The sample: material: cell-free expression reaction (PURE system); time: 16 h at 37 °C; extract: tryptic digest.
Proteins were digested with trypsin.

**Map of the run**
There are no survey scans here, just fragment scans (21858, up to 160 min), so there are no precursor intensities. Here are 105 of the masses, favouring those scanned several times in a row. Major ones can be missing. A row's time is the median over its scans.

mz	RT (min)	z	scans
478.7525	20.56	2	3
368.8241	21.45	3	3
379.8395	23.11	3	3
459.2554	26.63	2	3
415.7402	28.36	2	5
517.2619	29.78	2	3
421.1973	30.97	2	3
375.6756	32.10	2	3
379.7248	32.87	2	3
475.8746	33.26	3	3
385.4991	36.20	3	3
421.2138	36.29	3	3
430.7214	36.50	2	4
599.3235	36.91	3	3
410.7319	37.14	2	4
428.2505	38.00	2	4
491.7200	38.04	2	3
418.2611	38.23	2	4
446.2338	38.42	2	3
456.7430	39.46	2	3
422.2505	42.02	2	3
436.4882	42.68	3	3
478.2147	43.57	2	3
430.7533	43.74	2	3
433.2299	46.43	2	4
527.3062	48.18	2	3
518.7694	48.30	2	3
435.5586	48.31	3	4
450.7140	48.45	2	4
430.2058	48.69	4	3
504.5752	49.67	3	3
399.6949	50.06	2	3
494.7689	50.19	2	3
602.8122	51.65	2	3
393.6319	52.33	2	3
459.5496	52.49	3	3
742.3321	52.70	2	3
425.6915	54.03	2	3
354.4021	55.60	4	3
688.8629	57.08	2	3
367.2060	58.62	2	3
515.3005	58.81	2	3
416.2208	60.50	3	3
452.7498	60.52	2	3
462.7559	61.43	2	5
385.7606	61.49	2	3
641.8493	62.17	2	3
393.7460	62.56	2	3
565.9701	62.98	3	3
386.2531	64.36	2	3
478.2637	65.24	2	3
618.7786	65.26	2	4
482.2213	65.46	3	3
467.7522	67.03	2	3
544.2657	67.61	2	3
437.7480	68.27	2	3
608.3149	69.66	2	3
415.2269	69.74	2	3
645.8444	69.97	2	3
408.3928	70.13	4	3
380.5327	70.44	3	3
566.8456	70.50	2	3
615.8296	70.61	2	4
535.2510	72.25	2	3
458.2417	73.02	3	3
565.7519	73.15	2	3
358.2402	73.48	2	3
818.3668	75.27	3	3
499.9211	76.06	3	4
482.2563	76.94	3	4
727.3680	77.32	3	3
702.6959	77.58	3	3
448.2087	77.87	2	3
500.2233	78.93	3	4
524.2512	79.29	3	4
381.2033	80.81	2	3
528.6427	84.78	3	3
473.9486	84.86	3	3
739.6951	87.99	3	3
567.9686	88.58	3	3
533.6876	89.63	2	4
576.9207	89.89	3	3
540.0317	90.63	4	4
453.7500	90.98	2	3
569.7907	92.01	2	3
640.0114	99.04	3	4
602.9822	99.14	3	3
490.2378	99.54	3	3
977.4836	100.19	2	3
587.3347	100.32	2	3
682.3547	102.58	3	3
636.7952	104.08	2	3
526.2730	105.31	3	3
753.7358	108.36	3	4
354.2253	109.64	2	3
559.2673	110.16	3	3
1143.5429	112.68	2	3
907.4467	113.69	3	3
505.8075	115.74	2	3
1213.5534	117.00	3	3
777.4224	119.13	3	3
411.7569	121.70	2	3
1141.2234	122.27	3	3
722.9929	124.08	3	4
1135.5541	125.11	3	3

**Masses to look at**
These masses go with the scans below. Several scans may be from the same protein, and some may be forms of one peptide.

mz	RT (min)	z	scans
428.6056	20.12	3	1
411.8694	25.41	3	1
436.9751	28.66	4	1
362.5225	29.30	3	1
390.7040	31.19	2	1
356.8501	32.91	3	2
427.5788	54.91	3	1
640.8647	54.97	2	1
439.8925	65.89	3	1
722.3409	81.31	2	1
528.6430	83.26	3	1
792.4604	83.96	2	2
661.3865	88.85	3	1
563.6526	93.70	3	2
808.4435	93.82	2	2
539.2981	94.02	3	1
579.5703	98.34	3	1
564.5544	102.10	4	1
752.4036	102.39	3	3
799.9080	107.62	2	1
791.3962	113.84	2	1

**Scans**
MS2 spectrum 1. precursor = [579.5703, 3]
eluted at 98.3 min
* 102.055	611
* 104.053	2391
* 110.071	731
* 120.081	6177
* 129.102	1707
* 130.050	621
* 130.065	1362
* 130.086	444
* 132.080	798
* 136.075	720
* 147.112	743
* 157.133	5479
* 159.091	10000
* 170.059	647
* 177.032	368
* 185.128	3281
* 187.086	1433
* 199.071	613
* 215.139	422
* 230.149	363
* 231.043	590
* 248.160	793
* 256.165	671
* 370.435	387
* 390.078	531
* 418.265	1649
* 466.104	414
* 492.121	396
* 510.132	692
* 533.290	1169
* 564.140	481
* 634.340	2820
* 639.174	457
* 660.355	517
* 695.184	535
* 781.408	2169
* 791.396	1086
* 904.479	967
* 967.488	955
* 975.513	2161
Annotation:
ion	m/z
y1 +K	147.112
y2 +T	248.160
y4 +GL	418.265
y5 +D	533.290
y6 +T	634.340
y7 +F	781.408
y8 +W	967.488
b2 +C[+305.0682]T	510.132
b3 +E	639.174
y1-H2O	129.102
y1-NH3	130.086
y2-H2O	230.149
b2-H2O	492.121
internal LT	215.139
imm. E	102.055
imm. M	104.053
imm. F	120.081
imm. W	159.091
Candidate: C[+305.0682]TEMWFTDGLTK
Certainty: 85%
Next best: another sequence or form - 15%
Protein: Peptidyl-tRNA hydrolase (pth, P0A7D3, Escherichia coli)

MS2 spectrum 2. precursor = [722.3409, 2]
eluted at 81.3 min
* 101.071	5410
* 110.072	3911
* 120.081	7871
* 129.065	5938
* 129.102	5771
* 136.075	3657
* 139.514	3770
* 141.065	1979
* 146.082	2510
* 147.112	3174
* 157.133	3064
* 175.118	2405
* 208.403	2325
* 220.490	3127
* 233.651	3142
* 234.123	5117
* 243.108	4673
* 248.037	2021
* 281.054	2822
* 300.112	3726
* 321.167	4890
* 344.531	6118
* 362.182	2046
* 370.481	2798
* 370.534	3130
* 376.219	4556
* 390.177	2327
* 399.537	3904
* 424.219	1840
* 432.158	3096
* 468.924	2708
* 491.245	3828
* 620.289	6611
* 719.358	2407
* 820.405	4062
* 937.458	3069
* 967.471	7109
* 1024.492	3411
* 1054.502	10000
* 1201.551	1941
Annotation:
ion	m/z
y1 +K	147.112
y3 +TQ	376.219
y4 +D	491.245
y5 +E	620.289
y6 +V	719.358
y7 +T	820.405
y8 +F	967.471
y9 +S	1054.502
b2 +GA	129.065
b3 +N	243.108
b4 +F	390.177
y1-H2O	129.102
a2	101.071
a4	362.182
imm. F	120.081
Candidate: GANFSFTVEDTQK
Certainty: 75%
Next best: another sequence or form - 25%

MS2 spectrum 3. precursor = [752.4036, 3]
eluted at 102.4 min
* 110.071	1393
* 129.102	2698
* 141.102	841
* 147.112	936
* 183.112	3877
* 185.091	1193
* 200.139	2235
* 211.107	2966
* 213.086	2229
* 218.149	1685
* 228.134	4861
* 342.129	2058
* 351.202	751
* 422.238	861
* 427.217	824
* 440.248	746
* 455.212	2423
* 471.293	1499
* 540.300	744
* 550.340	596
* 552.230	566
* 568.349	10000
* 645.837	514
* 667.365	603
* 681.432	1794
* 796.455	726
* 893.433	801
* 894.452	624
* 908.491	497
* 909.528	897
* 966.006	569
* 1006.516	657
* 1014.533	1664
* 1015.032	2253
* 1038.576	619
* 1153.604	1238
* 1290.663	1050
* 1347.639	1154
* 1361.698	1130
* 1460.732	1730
Annotation:
ion	m/z
y1 +K	147.112
y2 +A	218.149
y5 +PGV	471.293
y6 +P	568.349
y7 +L	681.432
y8 +D	796.455
y9 +L	909.528
y10 +E	1038.576
y11 +D	1153.604
y12 +H	1290.663
y12++	645.837
y13 +A	1361.698
y17++	908.491
y18++ +D	966.006
y19++ +P	1014.533
b2 +IN	228.134
y1-H2O	129.102
b2-NH3	211.107
b5-NH3	552.230
a2	200.139
internal PD-CO	185.091
internal PD	213.086
internal PDE	342.129
internal PPGV	351.202
internal PPGVA	422.238
internal PDEI	455.212
internal PDEILV	667.365
imm. H	110.071
y19++ 13C	1015.032
Candidate: INPDEILVAHDELDLPPGVAK
Certainty: 99%
Protein: Peptidyl-tRNA hydrolase (pth, P0A7D3, Escherichia coli)

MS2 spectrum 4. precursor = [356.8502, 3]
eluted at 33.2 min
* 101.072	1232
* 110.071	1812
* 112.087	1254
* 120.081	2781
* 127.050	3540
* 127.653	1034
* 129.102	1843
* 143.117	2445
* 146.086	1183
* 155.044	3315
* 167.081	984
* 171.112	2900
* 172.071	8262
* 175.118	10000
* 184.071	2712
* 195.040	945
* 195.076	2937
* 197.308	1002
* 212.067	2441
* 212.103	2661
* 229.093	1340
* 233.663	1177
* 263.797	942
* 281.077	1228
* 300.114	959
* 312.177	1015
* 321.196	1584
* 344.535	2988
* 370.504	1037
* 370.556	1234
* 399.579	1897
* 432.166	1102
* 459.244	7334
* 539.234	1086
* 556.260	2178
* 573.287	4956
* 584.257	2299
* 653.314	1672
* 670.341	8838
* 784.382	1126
Annotation:
ion	m/z
y1 +R	175.118
y2 +H	312.177
y3 +F	459.244
y4 +N	573.287
y5 +P	670.341
y6 +N	784.382
b2 +LG	171.112
y4-NH3	556.260
y5-NH3	653.314
a2	143.117
internal GN	172.071
internal NP	212.103
internal NN	229.093
imm. H	110.071
imm. R-NH3	112.087
imm. F	120.081
Candidate: LGNNPNFHR
Certainty: 99%
Protein: Peptidyl-tRNA hydrolase (pth, P0A7D3, Escherichia coli)

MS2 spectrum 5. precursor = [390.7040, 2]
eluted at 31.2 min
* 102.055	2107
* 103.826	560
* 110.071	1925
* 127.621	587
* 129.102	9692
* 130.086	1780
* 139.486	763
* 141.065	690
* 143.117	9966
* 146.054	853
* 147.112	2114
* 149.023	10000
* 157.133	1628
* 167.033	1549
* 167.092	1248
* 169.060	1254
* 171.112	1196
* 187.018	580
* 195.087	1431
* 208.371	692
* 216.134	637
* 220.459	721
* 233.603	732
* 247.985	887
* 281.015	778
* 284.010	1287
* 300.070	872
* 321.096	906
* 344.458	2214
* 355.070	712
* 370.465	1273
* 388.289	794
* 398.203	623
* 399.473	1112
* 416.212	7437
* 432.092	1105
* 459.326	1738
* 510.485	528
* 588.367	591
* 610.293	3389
Annotation:
ion	m/z
y1 +K	147.112
y4 +PGD	416.212
y6 +GH	610.293
b2 +GI	171.112
y1-H2O	129.102
y1-NH3	130.086
y4-H2O	398.203
a2	143.117
imm. H	110.071
Candidate: GIGHPGDK
Certainty: 35%
Next best: another sequence or form - 65%
Protein: Peptidyl-tRNA hydrolase (pth, P0A7D3, Escherichia coli), if the peptide is right

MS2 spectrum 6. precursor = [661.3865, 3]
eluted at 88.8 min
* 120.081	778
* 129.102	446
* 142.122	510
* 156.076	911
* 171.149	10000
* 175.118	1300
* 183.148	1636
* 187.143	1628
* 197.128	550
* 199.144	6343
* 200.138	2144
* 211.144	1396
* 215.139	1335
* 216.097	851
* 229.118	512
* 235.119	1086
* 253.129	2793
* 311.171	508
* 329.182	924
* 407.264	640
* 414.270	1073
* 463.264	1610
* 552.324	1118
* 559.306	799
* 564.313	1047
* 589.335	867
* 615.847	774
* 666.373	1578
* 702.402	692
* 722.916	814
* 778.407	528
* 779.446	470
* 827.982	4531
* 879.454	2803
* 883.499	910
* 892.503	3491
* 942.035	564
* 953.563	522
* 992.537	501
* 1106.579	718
Annotation:
ion	m/z
y1 +R	175.118
y6	702.402
y10++	559.306
y11++ +L	615.847
y12++ +T	666.373
y13++ +I	722.916
y14++ +L	779.446
y15++ +P	827.982
y15+++	552.324
y16++ +E	892.503
y17++ +V	942.035
b2 +VV	199.144
y16-H2O++	883.499
a2	171.149
internal PL-CO	183.148
internal IT-CO	187.143
internal IT-H2O	197.128
internal AK	200.138
internal PL	211.144
internal IT	215.139
internal VE	229.118
internal TLAK	414.270
Candidate: VVEPLITLAKTDSVANRR
Certainty: 99%
Protein: Large ribosomal subunit protein bL17 (rplQ, P0AG46, Escherichia coli)

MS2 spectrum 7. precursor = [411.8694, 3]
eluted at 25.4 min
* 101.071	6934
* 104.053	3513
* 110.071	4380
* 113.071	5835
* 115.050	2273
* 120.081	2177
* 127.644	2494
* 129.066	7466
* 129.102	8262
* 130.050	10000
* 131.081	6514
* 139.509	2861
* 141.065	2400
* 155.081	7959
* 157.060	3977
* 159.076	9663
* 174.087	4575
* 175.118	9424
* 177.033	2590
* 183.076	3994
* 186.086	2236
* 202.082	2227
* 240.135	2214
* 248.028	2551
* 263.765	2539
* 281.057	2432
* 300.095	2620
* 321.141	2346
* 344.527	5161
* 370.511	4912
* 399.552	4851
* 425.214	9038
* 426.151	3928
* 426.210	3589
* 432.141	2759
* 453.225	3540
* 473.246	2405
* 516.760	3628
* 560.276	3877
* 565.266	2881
Annotation:
ion	m/z
y1 +R	175.118
y3 +MF	453.225
y7++	473.246
y8++ +S	516.760
y9++ +S	560.276
b2 +NS	202.082
a2	174.087
imm. Q	101.071
imm. M	104.053
imm. H	110.071
imm. F	120.081
Candidate: NSSHRQAMFR
Certainty: 99%
Protein: Large ribosomal subunit protein bL17 (rplQ, P0AG46, Escherichia coli)

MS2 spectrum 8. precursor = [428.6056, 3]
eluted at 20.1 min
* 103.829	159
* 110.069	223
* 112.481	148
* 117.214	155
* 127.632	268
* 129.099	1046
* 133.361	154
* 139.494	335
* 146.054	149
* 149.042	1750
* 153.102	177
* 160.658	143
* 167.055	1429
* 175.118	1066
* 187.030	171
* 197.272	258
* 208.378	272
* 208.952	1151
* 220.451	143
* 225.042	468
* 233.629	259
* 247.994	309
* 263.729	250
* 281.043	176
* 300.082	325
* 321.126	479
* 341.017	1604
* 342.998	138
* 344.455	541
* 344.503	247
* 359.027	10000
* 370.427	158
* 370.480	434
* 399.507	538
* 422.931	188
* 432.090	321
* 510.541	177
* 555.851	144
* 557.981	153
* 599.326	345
Annotation: none made
Candidate: unidentified

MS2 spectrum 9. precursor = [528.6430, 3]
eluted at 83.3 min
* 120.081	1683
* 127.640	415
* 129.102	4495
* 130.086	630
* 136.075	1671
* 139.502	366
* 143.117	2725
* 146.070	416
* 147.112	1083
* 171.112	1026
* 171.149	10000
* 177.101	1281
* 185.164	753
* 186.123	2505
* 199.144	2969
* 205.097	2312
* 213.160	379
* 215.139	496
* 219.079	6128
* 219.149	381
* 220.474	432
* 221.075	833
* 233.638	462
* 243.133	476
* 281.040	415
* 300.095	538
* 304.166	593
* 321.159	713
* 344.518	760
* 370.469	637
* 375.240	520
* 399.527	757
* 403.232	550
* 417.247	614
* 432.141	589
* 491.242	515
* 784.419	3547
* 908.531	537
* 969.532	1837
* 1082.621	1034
Annotation:
ion	m/z
y1 +K	147.112
y4 +SEQ	491.242
y7 +PPV	784.419
y9 +GK	969.532
y10 +L	1082.621
b2 +VV	199.144
b4 +GF	403.232
y1-H2O	129.102
y1-NH3	130.086
a2	171.149
a4	375.240
internal LG-CO	143.117
internal LG	171.112
internal GF-CO	177.101
internal VL-CO	185.164
internal GK	186.123
internal GF	205.097
internal VL	213.160
internal VGF	304.166
internal GFVL	417.247
imm. F	120.081
Candidate: VVGFVLGKPPVSEQK
Certainty: 99%
Protein: Peptidyl-tRNA hydrolase (pth, P0A7D3, Escherichia coli)

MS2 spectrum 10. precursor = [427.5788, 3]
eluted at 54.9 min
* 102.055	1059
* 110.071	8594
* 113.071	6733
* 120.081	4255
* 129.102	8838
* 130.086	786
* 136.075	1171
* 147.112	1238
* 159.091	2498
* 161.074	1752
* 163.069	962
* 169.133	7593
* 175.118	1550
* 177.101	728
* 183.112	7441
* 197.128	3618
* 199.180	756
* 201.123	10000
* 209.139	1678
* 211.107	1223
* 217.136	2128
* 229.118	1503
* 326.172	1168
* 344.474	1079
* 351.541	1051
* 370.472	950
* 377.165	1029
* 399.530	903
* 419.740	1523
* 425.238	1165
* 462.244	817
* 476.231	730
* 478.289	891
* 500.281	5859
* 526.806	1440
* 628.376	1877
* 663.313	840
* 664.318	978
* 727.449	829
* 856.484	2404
Annotation:
ion	m/z
y1 +R	175.118
y4 +PEV	500.281
y5 +K	628.376
y6 +V	727.449
y7 +E	856.484
y9++ +PV	526.806
y9+++	351.541
b2 +EV	229.118
b3 +P	326.172
b4 +V	425.238
y7-H2O++	419.740
b2-H2O	211.107
a1	102.055
a2	201.123
Candidate: EVPVEVKPEVR
Certainty: 99%
Protein: Autonomous glycyl radical cofactor (grcA, P68067, Escherichia coli)

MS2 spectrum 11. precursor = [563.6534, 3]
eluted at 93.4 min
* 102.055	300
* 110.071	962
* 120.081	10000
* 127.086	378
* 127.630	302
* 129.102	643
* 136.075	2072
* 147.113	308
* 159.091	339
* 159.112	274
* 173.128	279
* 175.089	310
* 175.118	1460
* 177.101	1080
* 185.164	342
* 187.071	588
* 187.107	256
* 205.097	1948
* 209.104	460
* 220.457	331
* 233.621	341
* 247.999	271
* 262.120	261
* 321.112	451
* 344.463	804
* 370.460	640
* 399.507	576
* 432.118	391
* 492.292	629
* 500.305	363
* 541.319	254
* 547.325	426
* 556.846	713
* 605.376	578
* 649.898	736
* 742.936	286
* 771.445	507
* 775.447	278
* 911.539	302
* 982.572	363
Annotation:
ion	m/z
y1 +R	175.118
y9++	500.305
y10++ +L	556.846
y12++ +SV	649.898
y14++ +GE	742.936
y15++ +G	771.445
b2 +FG	205.097
b3 +G	262.120
y4-NH3	541.319
y8-NH3	911.539
y9-NH3	982.572
a2	177.101
internal SV-CO	159.112
internal GE	187.071
internal SV	187.107
imm. E	102.055
imm. F	120.081
Candidate: FGGESVLAGSIIVRQR
Certainty: 90%
Protein: Large ribosomal subunit protein bL27 (rpmA, P0A7M0, Escherichia coli)

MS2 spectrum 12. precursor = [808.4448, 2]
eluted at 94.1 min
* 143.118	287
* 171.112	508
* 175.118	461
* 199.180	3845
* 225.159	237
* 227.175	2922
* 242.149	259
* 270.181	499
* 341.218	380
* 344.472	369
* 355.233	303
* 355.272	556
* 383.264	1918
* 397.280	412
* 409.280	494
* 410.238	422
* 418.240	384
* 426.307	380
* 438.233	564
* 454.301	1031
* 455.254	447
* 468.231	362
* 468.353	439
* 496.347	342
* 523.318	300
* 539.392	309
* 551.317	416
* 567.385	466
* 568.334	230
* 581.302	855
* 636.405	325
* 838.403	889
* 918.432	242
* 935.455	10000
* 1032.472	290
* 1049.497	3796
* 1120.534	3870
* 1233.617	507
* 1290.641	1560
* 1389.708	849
Annotation:
ion	m/z
y1 +R	175.118
y4 +AAT	418.240
y5 +Y	581.302
y8 +GAE	838.403
y9 +P	935.455
y9++	468.231
y10 +N	1049.497
y11 +A	1120.534
y12 +L	1233.617
y13 +G	1290.641
y14 +V	1389.708
b2 +LI	227.175
b4 +VG	383.264
b5 +L	496.347
b6 +A	567.385
y9-NH3	918.432
y10-NH3	1032.472
a2	199.180
a4	355.272
a5	468.353
a6	539.392
internal GL-CO	143.118
internal GL	171.112
internal GLA	242.149
internal IVG	270.181
internal VGLA	341.218
Candidate: LIVGLANPGAEYAATR
Certainty: 99%
Protein: Peptidyl-tRNA hydrolase (pth, P0A7D3, Escherichia coli)

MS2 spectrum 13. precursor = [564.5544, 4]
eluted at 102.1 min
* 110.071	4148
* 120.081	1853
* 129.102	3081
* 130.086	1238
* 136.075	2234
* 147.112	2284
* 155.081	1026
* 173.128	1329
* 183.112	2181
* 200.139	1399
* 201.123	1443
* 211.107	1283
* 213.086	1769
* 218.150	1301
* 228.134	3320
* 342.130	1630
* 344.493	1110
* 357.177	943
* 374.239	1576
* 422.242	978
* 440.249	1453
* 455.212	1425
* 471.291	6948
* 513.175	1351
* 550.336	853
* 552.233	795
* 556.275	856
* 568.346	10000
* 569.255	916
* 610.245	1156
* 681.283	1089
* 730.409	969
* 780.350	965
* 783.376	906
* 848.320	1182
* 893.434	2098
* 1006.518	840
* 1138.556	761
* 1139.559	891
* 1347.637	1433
The same neutral mass as scan 3, at another charge and at about the same time. The peaks in common include scan 3's b2, y1, y2, y5 and y6.
Annotation:
ion	m/z
y1 +K	147.112
y2 +A	218.150
y4 +GV	374.239
y5 +P	471.291
y6 +P	568.346
b2 +IN	228.134
b5 +PDE	569.255
y1-H2O	129.102
y1-NH3	130.086
y2-NH3	201.123
b2-NH3	211.107
b5-NH3	552.233
a2	200.139
internal PG	155.081
internal PD	213.086
internal PDE	342.130
internal PPGVA	422.242
internal PDEI	455.212
imm. H	110.071
Candidate: INPDEILVAHDELDLPPGVAK
Certainty: 90%
Protein: Peptidyl-tRNA hydrolase (pth, P0A7D3, Escherichia coli)

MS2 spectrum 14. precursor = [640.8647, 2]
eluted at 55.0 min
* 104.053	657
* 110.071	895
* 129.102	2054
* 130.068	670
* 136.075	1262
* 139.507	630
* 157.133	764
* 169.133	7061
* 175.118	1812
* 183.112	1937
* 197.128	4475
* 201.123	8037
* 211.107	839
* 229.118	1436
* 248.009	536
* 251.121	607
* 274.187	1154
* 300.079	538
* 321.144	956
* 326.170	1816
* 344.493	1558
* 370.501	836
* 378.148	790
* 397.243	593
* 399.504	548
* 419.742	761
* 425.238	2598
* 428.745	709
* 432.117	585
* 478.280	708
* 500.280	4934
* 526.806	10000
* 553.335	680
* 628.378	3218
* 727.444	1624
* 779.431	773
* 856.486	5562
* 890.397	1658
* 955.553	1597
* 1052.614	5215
The same neutral mass as scan 10, in a different charge state and at about the same time. Shared peaks include that scan's b3, b4, y1, y4, y5, y6, y7 and y9++.
Annotation:
ion	m/z
y1 +R	175.118
y2 +V	274.187
y4 +PE	500.280
y5 +K	628.378
y6 +V	727.444
y7 +E	856.486
y7++	428.745
y8 +V	955.553
y8++	478.280
y9 +P	1052.614
y9++	526.806
b2 +EV	229.118
b3 +P	326.170
b4 +V	425.238
y7-H2O++	419.742
b2-H2O	211.107
a2	201.123
a4	397.243
internal VP-CO	169.133
internal VP	197.128
internal PVEVK	553.335
Candidate: EVPVEVKPEVR
Certainty: 99%
Protein: Autonomous glycyl radical cofactor (grcA, P68067, Escherichia coli)

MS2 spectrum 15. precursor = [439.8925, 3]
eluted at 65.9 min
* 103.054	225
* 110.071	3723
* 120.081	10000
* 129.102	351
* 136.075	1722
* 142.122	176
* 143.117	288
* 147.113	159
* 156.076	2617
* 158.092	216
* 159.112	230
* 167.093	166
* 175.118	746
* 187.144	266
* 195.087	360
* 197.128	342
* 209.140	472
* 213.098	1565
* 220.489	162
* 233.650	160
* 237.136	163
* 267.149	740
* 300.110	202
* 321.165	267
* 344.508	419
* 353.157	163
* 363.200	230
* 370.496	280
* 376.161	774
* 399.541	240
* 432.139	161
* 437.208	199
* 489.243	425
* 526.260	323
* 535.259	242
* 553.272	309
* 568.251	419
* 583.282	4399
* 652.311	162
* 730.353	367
Annotation:
ion	m/z
y1 +H	156.076
y2 +G	213.098
y3 +Y	376.161
y4 +L	489.243
y5 +Y	652.311
b5	553.272
y2-H2O	195.087
b2-H2O	197.128
b5-H2O	535.259
a2	187.144
internal TNH	353.157
imm. H	110.071
imm. Y	136.075
Candidate: LTNHSLYLYGH
Certainty: 99%
Protein: Ferric uptake regulation protein (fur, P0A9B1, Escherichia coli)

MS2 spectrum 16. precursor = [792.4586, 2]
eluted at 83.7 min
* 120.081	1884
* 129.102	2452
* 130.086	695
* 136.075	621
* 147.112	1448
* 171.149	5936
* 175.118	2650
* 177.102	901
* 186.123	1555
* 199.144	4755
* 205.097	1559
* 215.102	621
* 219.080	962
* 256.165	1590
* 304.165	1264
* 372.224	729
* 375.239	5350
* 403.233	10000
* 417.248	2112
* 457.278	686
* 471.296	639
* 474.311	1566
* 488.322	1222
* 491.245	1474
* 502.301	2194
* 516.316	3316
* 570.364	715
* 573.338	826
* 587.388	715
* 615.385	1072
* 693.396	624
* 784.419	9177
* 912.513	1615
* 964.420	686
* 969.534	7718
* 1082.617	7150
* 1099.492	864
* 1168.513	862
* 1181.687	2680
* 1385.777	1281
The same neutral mass as scan 9, at another charge and at about the same time. Recurring here: scan 9's b2, b4, y1, y4, y7, y9 and y10.
Annotation:
ion	m/z
y1 +K	147.112
y4 +SEQ	491.245
y7 +PPV	784.419
y8 +K	912.513
y9 +G	969.534
y10 +L	1082.617
y11 +V	1181.687
y13 +GF	1385.777
y13++	693.396
b2 +VV	199.144
b3 +G	256.165
b4 +F	403.233
b5 +V	502.301
b6 +L	615.385
y1-H2O	129.102
y1-NH3	130.086
a2	171.149
a4	375.239
a6	587.388
internal GF-CO	177.102
internal GK	186.123
internal GF	205.097
internal VGF	304.165
internal GFVL	417.248
imm. F	120.081
Candidate: VVGFVLGKPPVSEQK
Certainty: 99%
Protein: Peptidyl-tRNA hydrolase (pth, P0A7D3, Escherichia coli)

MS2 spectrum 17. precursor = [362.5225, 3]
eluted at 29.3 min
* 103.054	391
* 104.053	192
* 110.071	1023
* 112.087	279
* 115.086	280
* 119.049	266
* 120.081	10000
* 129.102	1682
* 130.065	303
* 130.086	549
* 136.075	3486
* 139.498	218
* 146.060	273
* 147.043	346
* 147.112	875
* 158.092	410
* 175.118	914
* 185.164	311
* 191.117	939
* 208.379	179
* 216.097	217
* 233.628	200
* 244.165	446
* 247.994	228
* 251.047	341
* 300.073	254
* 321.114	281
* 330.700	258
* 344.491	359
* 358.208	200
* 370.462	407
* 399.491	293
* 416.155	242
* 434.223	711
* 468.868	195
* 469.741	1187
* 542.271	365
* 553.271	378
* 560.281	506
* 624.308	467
Annotation:
ion	m/z
y1 +R	175.118
y5	553.271
y6 +A	624.308
y8++ +SR	434.223
y9++ +A	469.741
y1-NH3	158.092
a2	191.117
imm. R-NH3	112.087
imm. F	120.081
imm. Y	136.075
Candidate: FASRAGGYTR
Certainty: 99%
Protein: Large ribosomal subunit protein bL17 (rplQ, P0AG46, Escherichia coli)

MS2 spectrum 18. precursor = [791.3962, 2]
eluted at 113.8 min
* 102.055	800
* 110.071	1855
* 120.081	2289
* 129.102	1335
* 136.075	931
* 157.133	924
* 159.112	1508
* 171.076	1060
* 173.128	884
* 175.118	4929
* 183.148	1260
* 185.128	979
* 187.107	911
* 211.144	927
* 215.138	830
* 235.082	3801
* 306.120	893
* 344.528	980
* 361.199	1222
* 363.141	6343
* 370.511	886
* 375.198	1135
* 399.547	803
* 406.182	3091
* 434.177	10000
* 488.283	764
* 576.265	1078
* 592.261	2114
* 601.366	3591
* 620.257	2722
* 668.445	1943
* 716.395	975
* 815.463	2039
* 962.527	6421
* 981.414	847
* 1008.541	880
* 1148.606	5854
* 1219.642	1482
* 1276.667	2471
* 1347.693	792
Annotation:
ion	m/z
y1 +R	175.118
y3 +AE	375.198
y4 +L	488.283
y5 +L	601.366
y6 +D	716.395
y7 +V	815.463
y8 +F	962.527
y9 +W	1148.606
y10 +A	1219.642
y11 +G	1276.667
y12 +A	1347.693
b2 +HN[-17.0265]	235.082
b3 +A	306.120
b4 +G	363.141
b5 +A	434.177
b6 +W	620.257
b9 +FVD	981.414
a5	406.182
a6	592.261
internal LA-CO	157.133
internal LA	185.128
imm. E	102.055
imm. H	110.071
imm. F	120.081
Candidate: HN[-17.0265]AGAWFVDLLAER
Certainty: 75%
Next best: another sequence or form - 25%
Protein: Peptidyl-tRNA hydrolase (pth, P0A7D3, Escherichia coli), if the peptide is right

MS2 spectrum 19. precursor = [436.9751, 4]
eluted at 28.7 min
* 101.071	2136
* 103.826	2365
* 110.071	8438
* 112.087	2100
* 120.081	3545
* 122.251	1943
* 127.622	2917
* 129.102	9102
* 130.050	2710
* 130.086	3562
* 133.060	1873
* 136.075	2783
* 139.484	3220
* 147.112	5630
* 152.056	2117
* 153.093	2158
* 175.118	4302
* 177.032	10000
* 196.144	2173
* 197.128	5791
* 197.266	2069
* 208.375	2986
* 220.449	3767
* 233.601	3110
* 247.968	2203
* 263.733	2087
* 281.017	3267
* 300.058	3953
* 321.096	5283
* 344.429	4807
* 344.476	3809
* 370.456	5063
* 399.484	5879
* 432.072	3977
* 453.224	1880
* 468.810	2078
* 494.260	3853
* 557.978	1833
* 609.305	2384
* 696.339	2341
Annotation:
ion	m/z
y1 +R	175.118
y3 +MF	453.224
b5-NH3	609.305
b6-NH3	696.339
a1	101.071
imm. H	110.071
imm. R-NH3	112.087
imm. F	120.081
Candidate: QLNRNSSHRQAMFR
Certainty: 60%
Next best: another sequence or form - 40%
Protein: Large ribosomal subunit protein bL17 (rplQ, P0AG46, Escherichia coli), if the peptide is right

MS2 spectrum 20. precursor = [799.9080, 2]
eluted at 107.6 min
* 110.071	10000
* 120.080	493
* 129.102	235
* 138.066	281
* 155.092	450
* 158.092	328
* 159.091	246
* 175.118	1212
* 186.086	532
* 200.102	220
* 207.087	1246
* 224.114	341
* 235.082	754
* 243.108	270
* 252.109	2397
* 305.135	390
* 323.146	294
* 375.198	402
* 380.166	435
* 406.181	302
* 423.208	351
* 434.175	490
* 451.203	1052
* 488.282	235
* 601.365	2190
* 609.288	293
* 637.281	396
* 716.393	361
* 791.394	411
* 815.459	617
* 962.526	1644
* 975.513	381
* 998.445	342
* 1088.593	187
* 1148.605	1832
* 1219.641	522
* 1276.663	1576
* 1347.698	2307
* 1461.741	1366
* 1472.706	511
Annotation:
ion	m/z
y1 +R	175.118
y3 +AE	375.198
y4 +L	488.282
y5 +L	601.365
y6 +D	716.393
y7 +V	815.459
y8 +F	962.526
y9 +W	1148.605
y10 +A	1219.641
y11 +G	1276.663
y12 +A	1347.698
y13 +N	1461.741
b2 +HN	252.109
b3 +A	323.146
b4 +G	380.166
b5 +A	451.203
b6 +W	637.281
b9 +FVD	998.445
y1-NH3	158.092
b2-NH3	235.082
b3-H2O	305.135
b5-NH3	434.175
a2	224.114
a5	423.208
a6	609.288
p-NH3++	791.394
internal NA	186.086
internal AGA	200.102
internal NAG	243.108
imm. H	110.071
imm. F	120.080
imm. W	159.091
Candidate: HNAGAWFVDLLAER
Certainty: 99%
Protein: Peptidyl-tRNA hydrolase (pth, P0A7D3, Escherichia coli)

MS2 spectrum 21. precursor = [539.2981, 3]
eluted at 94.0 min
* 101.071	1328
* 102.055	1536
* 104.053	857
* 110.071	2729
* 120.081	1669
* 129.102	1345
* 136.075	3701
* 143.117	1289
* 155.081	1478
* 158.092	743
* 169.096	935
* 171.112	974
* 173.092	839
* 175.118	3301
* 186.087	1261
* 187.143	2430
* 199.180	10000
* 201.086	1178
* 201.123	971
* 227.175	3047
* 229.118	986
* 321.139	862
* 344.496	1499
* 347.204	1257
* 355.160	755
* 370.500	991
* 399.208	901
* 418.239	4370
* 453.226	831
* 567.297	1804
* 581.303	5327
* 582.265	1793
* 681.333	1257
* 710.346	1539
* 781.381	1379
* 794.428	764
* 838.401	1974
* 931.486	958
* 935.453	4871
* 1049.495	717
Same neutral mass as scan 12, in a different charge state and at about the same time. Shared peaks include scan 12's b2, y1, y4, y5, y8, y9 and y10.
Annotation:
ion	m/z
y1 +R	175.118
y3 +AT	347.204
y4 +A	418.239
y5 +Y	581.303
y6 +E	710.346
y7 +A	781.381
y8 +G	838.401
y9 +P	935.453
y10 +N	1049.495
b2 +LI	227.175
y1-NH3	158.092
a2	199.180
internal GL-CO	143.117
internal PG	155.081
internal GL	171.112
internal AT	173.092
internal AE	201.086
internal PGAE	355.160
imm. E	102.055
imm. Y	136.075
Candidate: LIVGLANPGAEYAATR
Certainty: 99%
Protein: Peptidyl-tRNA hydrolase (pth, P0A7D3, Escherichia coli)
Further peaks fit a co-eluting peptide: QGLITLQDDELHINPAHSR (4+, m/z 540.03): b2 186.087, y3 399.208, y5 567.297, y7 794.428, y8 931.486

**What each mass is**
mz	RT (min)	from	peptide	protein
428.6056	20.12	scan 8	unknown	-
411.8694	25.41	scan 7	NSSHRQAMFR	rplQ
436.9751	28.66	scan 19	QLNRNSSHRQAMFR (uncertain)	rplQ, if the peptide is right
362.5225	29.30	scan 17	FASRAGGYTR	rplQ
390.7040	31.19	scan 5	GIGHPGDK (only a guess)	pth, if the peptide is right
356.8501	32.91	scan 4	LGNNPNFHR	pth
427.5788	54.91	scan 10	EVPVEVKPEVR	grcA
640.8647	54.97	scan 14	EVPVEVKPEVR	grcA
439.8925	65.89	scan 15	LTNHSLYLYGH	fur
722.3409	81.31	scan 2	GANFSFTVEDTQK (uncertain)	-
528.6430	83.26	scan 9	VVGFVLGKPPVSEQK	pth
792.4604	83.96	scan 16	VVGFVLGKPPVSEQK	pth
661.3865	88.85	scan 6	VVEPLITLAKTDSVANRR	rplQ
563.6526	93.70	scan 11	FGGESVLAGSIIVRQR	rpmA
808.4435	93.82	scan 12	LIVGLANPGAEYAATR	pth
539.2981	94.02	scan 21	LIVGLANPGAEYAATR	pth
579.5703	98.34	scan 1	C[+305.0682]TEMWFTDGLTK	pth
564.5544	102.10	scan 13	INPDEILVAHDELDLPPGVAK	pth
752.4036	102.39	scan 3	INPDEILVAHDELDLPPGVAK	pth
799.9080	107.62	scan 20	HNAGAWFVDLLAER	pth
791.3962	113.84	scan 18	HN[-17.0265]AGAWFVDLLAER (uncertain)	pth, if the peptide is right

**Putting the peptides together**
- Scans 1, 3, 4, 9, 12, 13, 16, 20 and 21: 6 peptides of Peptidyl-tRNA hydrolase (pth, P0A7D3, Escherichia coli). These scans cover residues 5-34, 84-104, 124-132, 146-160 and 172-183 of its 194 residues. Scans 5 and 18 may belong here too.
- Scans 6, 7 and 17: 3 peptides of Large ribosomal subunit protein bL17 (rplQ, P0AG46, Escherichia coli). These scans cover residues 13-22, 47-64 and 87-96 of its 127 residues. Scan 19 may belong here too.